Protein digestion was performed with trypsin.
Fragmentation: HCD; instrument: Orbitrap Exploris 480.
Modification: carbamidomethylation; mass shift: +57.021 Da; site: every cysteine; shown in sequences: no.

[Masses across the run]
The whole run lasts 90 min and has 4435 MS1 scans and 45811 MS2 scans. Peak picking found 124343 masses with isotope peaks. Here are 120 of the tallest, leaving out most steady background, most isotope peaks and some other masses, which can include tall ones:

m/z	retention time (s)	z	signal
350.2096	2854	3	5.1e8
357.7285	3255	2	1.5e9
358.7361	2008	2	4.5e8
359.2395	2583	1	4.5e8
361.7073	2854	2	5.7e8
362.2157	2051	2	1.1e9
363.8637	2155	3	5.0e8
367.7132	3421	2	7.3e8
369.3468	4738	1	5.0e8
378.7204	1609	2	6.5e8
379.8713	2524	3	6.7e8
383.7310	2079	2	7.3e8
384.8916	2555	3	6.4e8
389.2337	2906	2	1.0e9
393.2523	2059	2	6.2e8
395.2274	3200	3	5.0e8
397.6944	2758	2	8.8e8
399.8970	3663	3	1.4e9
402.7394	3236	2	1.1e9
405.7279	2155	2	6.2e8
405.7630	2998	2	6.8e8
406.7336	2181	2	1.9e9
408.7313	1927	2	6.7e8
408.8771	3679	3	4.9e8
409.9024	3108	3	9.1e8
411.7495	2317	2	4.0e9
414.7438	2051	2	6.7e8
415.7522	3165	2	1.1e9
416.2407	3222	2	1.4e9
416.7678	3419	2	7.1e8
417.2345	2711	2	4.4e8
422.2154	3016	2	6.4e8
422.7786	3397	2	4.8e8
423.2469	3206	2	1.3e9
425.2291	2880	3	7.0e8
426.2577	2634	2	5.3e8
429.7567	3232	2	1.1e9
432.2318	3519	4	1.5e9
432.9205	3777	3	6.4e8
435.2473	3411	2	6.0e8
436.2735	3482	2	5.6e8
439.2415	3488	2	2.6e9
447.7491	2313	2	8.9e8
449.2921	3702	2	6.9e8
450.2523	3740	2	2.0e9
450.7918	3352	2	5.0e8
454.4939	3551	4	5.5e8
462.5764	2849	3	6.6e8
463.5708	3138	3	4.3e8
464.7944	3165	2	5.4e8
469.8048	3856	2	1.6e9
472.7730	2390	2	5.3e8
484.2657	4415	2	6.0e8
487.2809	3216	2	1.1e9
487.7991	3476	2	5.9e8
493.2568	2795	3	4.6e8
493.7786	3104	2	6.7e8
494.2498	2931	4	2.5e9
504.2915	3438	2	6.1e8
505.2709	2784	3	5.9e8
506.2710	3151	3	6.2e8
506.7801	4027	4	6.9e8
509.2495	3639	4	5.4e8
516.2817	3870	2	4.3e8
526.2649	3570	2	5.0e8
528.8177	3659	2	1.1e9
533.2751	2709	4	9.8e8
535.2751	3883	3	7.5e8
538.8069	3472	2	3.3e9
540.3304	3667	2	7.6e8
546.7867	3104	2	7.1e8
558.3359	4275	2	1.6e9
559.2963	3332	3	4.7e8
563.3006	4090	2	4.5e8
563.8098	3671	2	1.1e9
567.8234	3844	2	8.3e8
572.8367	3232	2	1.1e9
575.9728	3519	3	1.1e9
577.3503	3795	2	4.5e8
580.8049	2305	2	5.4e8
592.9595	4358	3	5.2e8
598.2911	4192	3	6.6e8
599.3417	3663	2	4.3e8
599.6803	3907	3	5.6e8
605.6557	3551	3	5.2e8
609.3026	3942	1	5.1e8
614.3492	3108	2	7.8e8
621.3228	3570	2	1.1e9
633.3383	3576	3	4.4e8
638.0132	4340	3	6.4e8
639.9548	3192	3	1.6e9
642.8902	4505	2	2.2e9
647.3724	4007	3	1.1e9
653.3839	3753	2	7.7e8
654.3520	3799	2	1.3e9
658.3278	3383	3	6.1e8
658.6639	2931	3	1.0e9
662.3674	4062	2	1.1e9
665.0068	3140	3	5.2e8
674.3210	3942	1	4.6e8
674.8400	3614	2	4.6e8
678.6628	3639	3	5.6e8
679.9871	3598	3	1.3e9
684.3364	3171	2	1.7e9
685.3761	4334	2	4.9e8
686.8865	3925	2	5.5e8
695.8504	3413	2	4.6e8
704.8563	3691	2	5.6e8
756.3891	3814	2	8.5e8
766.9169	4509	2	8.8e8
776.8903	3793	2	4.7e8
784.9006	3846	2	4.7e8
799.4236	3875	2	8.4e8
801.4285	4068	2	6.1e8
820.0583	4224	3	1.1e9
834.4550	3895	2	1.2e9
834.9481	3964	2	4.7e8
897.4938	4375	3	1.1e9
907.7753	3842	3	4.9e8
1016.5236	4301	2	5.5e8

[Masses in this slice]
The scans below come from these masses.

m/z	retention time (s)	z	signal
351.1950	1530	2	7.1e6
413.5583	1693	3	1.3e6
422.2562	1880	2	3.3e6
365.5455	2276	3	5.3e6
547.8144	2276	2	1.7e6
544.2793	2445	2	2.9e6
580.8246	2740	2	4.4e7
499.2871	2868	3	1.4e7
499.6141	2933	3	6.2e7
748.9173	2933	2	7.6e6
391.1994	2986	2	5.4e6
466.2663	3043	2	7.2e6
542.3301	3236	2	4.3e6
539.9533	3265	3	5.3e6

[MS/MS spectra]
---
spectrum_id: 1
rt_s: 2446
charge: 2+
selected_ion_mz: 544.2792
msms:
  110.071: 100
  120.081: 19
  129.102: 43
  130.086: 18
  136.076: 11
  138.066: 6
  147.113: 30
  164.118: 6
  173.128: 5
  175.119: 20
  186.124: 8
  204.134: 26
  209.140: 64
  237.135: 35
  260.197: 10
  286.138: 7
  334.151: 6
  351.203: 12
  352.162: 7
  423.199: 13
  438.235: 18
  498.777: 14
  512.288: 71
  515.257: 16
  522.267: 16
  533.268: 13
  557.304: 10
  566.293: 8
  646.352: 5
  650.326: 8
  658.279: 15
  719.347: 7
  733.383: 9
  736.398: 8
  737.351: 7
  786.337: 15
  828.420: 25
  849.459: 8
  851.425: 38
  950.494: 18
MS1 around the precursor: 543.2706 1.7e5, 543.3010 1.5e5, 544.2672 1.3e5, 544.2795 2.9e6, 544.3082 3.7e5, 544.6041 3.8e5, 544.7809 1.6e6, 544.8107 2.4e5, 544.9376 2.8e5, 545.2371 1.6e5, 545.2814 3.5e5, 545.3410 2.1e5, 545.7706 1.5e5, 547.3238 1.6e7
Shortlist:
  HVDAVQSFGK [99%]
Fragment ions:
* 147.113 = y1+
* 204.134 = y2+
* 351.203 = y3+
* 438.235 = y4+
* 566.293 = y5+
* 736.398 = y7+
* 851.425 = y8+
* 950.494 = y9+
* 237.135 = b2+
* 352.162 = b3+
* 423.199 = b4+
* 522.267 = b5+
* 650.326 = b6+
* 737.351 = b7+
* 129.102 = y1-H2O+
* 130.086 = y1-NH3+
* 186.124 = y2-H2O+
* 334.151 = b3-H2O+
* 719.347 = b7-H2O+
* 209.140 = a2+
* 286.138 = internal VDA
* 110.071 = immonium H
* 120.081 = immonium F

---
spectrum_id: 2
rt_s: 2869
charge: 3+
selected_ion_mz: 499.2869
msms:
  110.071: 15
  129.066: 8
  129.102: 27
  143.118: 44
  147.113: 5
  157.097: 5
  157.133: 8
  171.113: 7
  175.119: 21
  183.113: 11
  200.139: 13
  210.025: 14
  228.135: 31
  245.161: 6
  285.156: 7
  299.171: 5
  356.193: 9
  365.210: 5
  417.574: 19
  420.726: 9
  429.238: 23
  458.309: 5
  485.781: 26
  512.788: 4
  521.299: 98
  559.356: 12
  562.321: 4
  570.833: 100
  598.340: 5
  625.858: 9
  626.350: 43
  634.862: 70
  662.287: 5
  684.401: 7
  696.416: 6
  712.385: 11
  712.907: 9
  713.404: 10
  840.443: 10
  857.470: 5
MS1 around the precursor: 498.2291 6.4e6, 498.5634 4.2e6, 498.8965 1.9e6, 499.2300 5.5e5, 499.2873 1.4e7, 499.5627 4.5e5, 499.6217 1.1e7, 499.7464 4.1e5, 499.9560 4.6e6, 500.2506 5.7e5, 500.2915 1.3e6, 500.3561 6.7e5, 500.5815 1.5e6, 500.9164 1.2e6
Shortlist:
  AGVQVAIQNGGGLRR [99%]
Fragment ions:
* 175.119 = y1+
* 365.210 = y7++
* 857.470 = y8+
* 429.238 = y8++
* 485.781 = y9++
* 521.299 = y10++
* 570.833 = y11++
* 634.862 = y12++
* 684.401 = y13++
* 712.907 = y14++
* 129.066 = b2+
* 228.135 = b3+
* 356.193 = b4+
* 598.340 = y6-NH3+
* 712.385 = y7-NH3+
* 840.443 = y8-NH3+
* 420.726 = y8-NH3++
* 512.788 = y10-NH3++
* 562.321 = y11-NH3++
* 626.350 = y12-NH3++
* 200.139 = a3+
* 129.102 = internal GV-CO
* 143.118 = internal VA-CO
* 157.097 = internal GV
* 171.113 = internal VA
* 285.156 = internal GVQ
* 299.171 = internal QVA
* 713.404 = y14++ isotope

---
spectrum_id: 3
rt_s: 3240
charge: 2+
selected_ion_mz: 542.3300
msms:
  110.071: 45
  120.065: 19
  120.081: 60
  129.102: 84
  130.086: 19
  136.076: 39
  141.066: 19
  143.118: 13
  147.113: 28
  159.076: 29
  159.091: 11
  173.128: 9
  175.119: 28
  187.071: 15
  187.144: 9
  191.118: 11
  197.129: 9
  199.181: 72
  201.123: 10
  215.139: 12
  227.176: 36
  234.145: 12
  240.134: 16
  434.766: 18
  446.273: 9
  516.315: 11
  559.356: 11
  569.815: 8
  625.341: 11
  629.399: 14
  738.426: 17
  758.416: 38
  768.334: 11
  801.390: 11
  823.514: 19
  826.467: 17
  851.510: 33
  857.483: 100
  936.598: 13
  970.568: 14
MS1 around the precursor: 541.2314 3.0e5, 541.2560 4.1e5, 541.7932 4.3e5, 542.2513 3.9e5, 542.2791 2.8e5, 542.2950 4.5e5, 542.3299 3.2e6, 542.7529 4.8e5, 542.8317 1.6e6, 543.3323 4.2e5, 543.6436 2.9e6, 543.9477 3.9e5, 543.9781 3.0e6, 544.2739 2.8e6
Shortlist:
  LLVGRPGSALT [99%]
Fragment ions:
* 120.065 = y1+
* 758.416 = y8+
* 857.483 = y9+
* 970.568 = y10+
* 227.176 = b2+
* 851.510 = b9+
* 215.139 = y2-H2O+
* 199.181 = a2+
* 823.514 = a9+

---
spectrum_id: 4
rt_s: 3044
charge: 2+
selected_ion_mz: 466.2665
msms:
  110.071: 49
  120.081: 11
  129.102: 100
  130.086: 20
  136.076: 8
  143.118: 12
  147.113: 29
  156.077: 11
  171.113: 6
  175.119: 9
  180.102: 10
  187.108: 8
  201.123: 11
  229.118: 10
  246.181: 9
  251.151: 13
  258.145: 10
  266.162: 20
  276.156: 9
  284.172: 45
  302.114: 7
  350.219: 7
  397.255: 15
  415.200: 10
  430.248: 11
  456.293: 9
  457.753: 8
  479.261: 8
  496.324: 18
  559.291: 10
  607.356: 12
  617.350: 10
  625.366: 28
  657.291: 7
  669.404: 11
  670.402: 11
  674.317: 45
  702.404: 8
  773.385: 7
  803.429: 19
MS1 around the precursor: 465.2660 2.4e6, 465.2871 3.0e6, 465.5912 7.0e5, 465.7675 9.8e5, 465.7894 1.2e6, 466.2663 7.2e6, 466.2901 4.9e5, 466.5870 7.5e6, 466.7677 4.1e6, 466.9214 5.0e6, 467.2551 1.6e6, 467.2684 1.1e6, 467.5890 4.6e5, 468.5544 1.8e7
Shortlist:
  KWDLIEK [98%]
Fragment ions:
* 147.113 = y1+
* 276.156 = y2+
* 617.350 = y5+
* 803.429 = y6+
* 129.102 = y1-H2O+
* 130.086 = y1-NH3+
* 258.145 = y2-H2O+
* 457.753 = parent-NH3++

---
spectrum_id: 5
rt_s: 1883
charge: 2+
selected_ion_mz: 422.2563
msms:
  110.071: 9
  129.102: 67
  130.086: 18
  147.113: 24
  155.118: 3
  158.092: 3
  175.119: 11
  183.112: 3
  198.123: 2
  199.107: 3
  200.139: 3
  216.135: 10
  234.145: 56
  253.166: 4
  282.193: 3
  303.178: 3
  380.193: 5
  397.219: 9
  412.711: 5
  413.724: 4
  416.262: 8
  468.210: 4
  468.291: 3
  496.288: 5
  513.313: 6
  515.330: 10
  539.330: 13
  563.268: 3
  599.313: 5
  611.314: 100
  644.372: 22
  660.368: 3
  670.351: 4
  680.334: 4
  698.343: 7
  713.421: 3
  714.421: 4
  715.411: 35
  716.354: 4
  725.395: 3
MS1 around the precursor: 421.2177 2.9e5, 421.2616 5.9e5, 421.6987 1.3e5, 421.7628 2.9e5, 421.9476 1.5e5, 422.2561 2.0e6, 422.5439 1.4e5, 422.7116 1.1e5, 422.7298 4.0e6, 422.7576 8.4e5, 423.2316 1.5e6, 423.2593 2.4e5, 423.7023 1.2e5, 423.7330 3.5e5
Shortlist:
  KAEVIAGR [99%]
Fragment ions:
* 175.119 = y1+
* 303.178 = y3+
* 416.262 = y4+
* 515.330 = y5+
* 644.372 = y6+
* 715.411 = y7+
* 200.139 = b2+
* 158.092 = y1-NH3+
* 183.112 = b2-NH3+

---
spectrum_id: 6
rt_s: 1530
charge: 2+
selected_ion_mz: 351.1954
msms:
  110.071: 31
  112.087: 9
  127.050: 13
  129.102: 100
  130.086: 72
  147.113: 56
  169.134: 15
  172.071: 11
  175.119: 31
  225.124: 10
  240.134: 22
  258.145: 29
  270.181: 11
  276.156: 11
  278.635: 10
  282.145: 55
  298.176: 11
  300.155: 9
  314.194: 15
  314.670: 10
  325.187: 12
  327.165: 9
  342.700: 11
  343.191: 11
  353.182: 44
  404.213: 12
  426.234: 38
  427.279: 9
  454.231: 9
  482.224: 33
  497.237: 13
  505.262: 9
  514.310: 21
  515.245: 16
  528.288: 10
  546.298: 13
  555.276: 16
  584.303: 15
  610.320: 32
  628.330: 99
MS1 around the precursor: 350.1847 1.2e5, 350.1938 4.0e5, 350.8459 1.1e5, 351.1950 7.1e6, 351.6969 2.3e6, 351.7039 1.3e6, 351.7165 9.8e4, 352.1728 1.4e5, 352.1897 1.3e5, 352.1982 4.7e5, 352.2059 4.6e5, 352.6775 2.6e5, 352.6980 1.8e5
Shortlist:
  SAPVAEK [65%]
Fragment ions:
* 147.113 = y1+
* 276.156 = y2+
* 426.234 = b5+
* 555.276 = b6+
* 129.102 = y1-H2O+
* 130.086 = y1-NH3+
* 258.145 = y2-H2O+
* 282.145 = internal VAE-H2O
* 300.155 = internal VAE

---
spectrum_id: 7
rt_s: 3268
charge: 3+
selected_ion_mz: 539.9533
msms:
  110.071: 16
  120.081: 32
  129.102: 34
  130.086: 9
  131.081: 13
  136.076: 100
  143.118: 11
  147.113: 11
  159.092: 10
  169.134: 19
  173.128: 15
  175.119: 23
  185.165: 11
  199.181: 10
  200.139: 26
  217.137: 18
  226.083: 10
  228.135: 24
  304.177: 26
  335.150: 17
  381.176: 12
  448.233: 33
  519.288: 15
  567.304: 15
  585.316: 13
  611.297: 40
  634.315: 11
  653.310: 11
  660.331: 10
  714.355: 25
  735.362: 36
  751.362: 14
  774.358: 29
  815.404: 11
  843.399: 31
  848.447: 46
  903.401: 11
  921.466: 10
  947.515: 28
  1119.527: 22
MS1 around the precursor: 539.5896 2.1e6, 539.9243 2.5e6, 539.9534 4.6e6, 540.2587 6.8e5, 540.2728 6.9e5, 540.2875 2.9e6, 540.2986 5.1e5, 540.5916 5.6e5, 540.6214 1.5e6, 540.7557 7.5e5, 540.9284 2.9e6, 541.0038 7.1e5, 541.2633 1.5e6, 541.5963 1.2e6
Shortlist:
  ENSINIVLTDSEKR [90%]
Fragment ions:
* 175.119 = y1+
* 519.288 = y4+
* 634.315 = y5+
* 735.362 = y6+
* 848.447 = y7+
* 947.515 = y8+
* 226.083 = b2-H2O+
Looks chimeric with: RFPPSEEYYLCR, charge 3, m/z 539.59; its peaks: b2+ 304.177, y2+ 335.150, y3+ 448.233, b5+ 585.316, y4+ 611.297, b6+ 714.355, y5+ 774.358, b7+ 843.399, y6+ 903.401

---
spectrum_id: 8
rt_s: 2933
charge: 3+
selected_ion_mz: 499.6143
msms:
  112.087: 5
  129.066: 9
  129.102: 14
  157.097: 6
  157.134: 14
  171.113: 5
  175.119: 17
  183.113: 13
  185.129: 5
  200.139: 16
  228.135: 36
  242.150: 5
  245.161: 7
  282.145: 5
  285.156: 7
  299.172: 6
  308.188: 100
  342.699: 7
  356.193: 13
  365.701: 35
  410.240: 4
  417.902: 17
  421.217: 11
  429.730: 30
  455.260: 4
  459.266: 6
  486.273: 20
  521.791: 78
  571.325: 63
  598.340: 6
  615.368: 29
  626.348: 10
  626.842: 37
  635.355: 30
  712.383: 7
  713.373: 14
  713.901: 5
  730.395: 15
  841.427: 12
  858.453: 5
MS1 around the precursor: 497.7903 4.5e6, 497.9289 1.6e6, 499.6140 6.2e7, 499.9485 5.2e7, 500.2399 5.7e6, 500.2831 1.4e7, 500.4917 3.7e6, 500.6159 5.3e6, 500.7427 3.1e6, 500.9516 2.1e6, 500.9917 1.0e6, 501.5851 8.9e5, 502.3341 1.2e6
Relative to scan 2, the neutral mass is about 0.98 Da heavier. Shared peaks include that scan's b2+, b3+, b4+ and y1+. Shifted by that mass, divided by the ion's charge: that scan's y7++ to 365.701, y8+ to 858.453, y8++ to 429.730, y9++ to 486.273, y10++ to 521.791.
Shortlist:
  AGVQVAIQN(deam)GGGLRR [99%]
Fragment ions:
* 175.119 = y1+
* 615.368 = y6+
* 308.188 = y6++
* 730.395 = y7+
* 365.701 = y7++
* 858.453 = y8+
* 429.730 = y8++
* 486.273 = y9++
* 521.791 = y10++
* 571.325 = y11++
* 635.355 = y12++
* 129.066 = b2+
* 228.135 = b3+
* 356.193 = b4+
* 455.260 = b5+
* 598.340 = y6-NH3+
* 713.373 = y7-NH3+
* 841.427 = y8-NH3+
* 421.217 = y8-NH3++
* 626.842 = y12-NH3++
* 200.139 = a3+
* 129.102 = internal GV-CO
* 157.097 = internal GV
* 157.134 = internal AI-CO
* 171.113 = internal VA
* 185.129 = internal AI
* 242.150 = internal IQ
* 285.156 = internal GVQ
* 299.172 = internal QVA
* 112.087 = immonium R-NH3

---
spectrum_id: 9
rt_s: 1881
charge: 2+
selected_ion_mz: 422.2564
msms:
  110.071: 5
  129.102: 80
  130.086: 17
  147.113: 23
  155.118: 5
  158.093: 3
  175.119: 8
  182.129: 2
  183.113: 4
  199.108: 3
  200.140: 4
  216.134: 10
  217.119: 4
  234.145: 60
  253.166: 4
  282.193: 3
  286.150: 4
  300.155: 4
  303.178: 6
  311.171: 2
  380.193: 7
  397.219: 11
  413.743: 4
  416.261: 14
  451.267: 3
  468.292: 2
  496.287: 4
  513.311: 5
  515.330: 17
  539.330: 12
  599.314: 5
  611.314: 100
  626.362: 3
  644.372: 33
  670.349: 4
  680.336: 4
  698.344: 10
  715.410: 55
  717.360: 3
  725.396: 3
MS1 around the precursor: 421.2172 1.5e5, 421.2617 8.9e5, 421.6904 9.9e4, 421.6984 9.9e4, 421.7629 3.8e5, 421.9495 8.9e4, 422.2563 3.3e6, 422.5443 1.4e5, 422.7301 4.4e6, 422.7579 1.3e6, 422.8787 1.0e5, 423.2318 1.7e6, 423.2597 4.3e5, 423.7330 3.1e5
Same precursor as scan 5 and at about the same time. Recurring here: that scan's b2+, y1+, y3+, y4+, y5+, y6+ and y7+.
Shortlist:
  KAEVIAGR [99%]
Fragment ions:
* 175.119 = y1+
* 303.178 = y3+
* 416.261 = y4+
* 515.330 = y5+
* 644.372 = y6+
* 715.410 = y7+
* 200.140 = b2+
* 158.093 = y1-NH3+
* 286.150 = y3-NH3+
* 626.362 = y6-H2O+
* 182.129 = b2-H2O+
* 183.113 = b2-NH3+
* 311.171 = b3-H2O+
* 413.743 = parent-NH3++
* 300.155 = internal AEV

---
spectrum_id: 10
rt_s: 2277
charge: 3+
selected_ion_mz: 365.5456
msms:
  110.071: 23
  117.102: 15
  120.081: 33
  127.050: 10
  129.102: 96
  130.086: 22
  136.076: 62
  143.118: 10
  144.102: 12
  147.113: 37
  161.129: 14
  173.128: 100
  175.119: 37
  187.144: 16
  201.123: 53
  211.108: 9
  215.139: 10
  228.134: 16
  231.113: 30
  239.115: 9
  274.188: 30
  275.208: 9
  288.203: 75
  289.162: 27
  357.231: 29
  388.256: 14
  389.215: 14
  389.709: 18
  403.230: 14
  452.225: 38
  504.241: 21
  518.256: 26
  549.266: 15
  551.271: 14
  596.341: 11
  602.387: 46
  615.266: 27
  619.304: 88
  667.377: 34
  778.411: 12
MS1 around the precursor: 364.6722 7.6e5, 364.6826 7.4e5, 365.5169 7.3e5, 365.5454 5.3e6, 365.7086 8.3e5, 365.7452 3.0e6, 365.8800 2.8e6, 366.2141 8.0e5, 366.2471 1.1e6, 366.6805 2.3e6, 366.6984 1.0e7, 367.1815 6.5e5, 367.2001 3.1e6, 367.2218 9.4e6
Shortlist:
  SLVQAGTYKK [99%]
Fragment ions:
* 147.113 = y1+
* 275.208 = y2+
* 596.341 = y5+
* 667.377 = y6+
* 201.123 = b2+
* 129.102 = y1-H2O+
* 130.086 = y1-NH3+
* 778.411 = y7-NH3+
* 389.215 = y7-H2O++
* 389.709 = y7-NH3++
* 173.128 = a2+
* 136.076 = immonium Y

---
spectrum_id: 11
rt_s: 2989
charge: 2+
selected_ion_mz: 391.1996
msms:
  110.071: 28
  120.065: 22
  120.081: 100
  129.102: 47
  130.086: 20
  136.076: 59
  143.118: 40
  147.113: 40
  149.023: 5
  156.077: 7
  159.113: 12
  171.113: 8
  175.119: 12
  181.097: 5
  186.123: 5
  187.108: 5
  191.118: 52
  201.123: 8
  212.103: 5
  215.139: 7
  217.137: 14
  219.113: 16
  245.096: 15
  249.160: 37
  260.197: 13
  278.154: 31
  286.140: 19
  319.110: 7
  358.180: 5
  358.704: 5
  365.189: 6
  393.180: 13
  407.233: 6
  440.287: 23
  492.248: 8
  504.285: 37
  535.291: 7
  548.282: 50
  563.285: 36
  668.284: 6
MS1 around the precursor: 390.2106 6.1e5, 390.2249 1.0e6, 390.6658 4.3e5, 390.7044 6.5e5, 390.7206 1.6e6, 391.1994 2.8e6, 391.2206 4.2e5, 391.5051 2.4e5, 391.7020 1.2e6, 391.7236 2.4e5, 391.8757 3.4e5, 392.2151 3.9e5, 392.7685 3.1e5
Shortlist:
  AFAVDMK [98%]
Fragment ions:
* 147.113 = y1+
* 278.154 = y2+
* 393.180 = y3+
* 492.248 = y4+
* 563.285 = y5+
* 219.113 = b2+
* 129.102 = y1-H2O+
* 130.086 = y1-NH3+
* 191.118 = a2+
* 286.140 = internal AVD
* 120.081 = immonium F

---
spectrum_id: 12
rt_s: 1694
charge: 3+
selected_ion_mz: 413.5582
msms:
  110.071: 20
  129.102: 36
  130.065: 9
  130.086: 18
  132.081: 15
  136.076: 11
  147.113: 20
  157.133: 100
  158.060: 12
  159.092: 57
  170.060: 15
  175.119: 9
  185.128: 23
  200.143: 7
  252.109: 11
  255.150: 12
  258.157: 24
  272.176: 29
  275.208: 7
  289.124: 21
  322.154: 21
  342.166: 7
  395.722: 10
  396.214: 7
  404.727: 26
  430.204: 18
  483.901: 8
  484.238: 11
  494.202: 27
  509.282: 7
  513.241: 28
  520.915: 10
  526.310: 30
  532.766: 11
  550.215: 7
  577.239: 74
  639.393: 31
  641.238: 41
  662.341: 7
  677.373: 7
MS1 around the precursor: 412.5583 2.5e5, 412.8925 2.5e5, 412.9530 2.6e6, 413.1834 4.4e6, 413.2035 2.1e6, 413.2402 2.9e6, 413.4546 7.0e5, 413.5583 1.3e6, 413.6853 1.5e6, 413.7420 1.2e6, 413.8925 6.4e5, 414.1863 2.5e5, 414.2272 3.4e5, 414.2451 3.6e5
Shortlist:
  RSSHNTAIGPAK [60%]
Fragment ions:
* 147.113 = y1+
* 342.166 = b6++
* 129.102 = y1-H2O+
* 130.086 = y1-NH3+
* 639.393 = y7-H2O+
* 110.071 = immonium H

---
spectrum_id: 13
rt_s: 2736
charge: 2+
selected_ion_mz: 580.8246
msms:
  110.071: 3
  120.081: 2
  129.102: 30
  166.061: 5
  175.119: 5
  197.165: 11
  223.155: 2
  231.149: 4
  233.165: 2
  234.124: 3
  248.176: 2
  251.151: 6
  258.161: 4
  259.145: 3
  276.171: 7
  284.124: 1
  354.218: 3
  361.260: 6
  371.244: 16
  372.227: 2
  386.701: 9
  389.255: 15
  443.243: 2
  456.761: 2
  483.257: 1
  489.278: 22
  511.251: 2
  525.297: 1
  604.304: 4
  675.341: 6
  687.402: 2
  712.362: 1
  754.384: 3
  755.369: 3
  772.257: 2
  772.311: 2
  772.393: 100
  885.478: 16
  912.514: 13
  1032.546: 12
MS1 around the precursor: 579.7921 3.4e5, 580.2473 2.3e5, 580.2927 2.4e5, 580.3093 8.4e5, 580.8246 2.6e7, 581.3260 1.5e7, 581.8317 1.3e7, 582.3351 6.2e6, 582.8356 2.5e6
Shortlist:
  KFIPADGGISR [99%]
Fragment ions:
* 175.119 = y1+
* 489.278 = y5+
* 604.304 = y6+
* 675.341 = y7+
* 772.393 = y8+
* 386.701 = y8++
* 885.478 = y9+
* 443.243 = y9++
* 1032.546 = y10+
* 276.171 = b2+
* 389.255 = b3+
* 754.384 = y8-H2O+
* 755.369 = y8-NH3+
* 258.161 = b2-H2O+
* 259.145 = b2-NH3+
* 371.244 = b3-H2O+
* 372.227 = b3-NH3+
* 712.362 = b7-NH3+
* 248.176 = a2+
* 361.260 = a3+
* 284.124 = internal PAD
* 511.251 = internal PADGGI
* 120.081 = immonium F

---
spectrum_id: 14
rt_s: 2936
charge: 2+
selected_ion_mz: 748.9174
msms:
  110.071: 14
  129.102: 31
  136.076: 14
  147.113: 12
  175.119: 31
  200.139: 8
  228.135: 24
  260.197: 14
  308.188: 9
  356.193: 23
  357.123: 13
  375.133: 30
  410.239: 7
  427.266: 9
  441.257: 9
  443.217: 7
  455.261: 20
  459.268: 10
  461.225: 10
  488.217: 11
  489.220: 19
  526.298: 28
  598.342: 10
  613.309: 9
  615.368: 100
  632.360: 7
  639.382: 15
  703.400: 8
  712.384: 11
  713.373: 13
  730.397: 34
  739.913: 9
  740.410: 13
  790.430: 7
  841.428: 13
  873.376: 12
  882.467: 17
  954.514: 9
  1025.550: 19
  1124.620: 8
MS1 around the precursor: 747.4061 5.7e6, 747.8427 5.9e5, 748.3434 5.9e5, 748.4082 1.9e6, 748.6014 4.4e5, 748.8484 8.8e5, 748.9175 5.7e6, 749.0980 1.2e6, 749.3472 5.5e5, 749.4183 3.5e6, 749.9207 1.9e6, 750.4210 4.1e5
Same neutral mass as scan 8, in a different charge state and at about the same time. The peaks in common include that scan's b3+, b4+, b5+, y1+, y6+ and y7+.
Shortlist:
  AGVQVAIQN(deam)GGGLRR [99%]
Fragment ions:
* 175.119 = y1+
* 615.368 = y6+
* 730.397 = y7+
* 228.135 = b3+
* 356.193 = b4+
* 455.261 = b5+
* 526.298 = b6+
* 639.382 = b7+
* 882.467 = b9+
* 598.342 = y6-NH3+
* 713.373 = y7-NH3+
* 841.428 = y8-NH3+
* 954.514 = y9-NH3+
* 1025.550 = y10-NH3+
* 1124.620 = y11-NH3+
* 200.139 = a3+
* 427.266 = a5+
* 739.913 = parent-H2O++
* 740.410 = parent-NH3++

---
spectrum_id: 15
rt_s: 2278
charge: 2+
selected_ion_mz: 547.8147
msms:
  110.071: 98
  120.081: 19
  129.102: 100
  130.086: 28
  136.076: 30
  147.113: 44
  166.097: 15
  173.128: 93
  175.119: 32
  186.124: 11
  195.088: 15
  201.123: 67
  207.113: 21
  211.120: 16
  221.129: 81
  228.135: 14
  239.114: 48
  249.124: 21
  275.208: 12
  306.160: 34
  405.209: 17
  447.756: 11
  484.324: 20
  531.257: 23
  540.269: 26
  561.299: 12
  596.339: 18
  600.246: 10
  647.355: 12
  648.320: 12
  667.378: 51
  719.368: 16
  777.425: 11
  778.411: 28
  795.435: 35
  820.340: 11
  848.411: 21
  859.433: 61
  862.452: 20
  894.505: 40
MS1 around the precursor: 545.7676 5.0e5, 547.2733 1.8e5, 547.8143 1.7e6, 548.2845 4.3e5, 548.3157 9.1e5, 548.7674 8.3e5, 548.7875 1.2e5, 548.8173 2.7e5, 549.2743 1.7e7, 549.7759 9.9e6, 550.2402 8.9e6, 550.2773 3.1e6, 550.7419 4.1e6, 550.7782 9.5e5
Same neutral mass as scan 10, at another charge and at about the same time. Recurring here: scan 10's b2+, y1+, y2+, y5+ and y6+.
Shortlist:
  SLVQAGTYKK [99%]
Fragment ions:
* 147.113 = y1+
* 275.208 = y2+
* 596.339 = y5+
* 667.378 = y6+
* 795.435 = y7+
* 894.505 = y8+
* 447.756 = y8++
* 201.123 = b2+
* 129.102 = y1-H2O+
* 130.086 = y1-NH3+
* 777.425 = y7-H2O+
* 778.411 = y7-NH3+
* 173.128 = a2+
* 136.076 = immonium Y

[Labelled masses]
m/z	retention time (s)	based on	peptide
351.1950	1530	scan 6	SAPVAEK (uncertain)
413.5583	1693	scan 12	RSSHNTAIGPAK (uncertain)
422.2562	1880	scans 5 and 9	KAEVIAGR
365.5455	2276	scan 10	SLVQAGTYKK
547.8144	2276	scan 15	SLVQAGTYKK
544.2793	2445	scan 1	HVDAVQSFGK
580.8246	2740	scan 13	KFIPADGGISR
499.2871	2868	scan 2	AGVQVAIQNGGGLRR
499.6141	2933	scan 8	AGVQVAIQN(deam)GGGLRR
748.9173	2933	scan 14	AGVQVAIQN(deam)GGGLRR
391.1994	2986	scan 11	AFAVDMK
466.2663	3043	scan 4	KWDLIEK
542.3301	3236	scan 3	LLVGRPGSALT
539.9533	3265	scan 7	ENSINIVLTDSEKR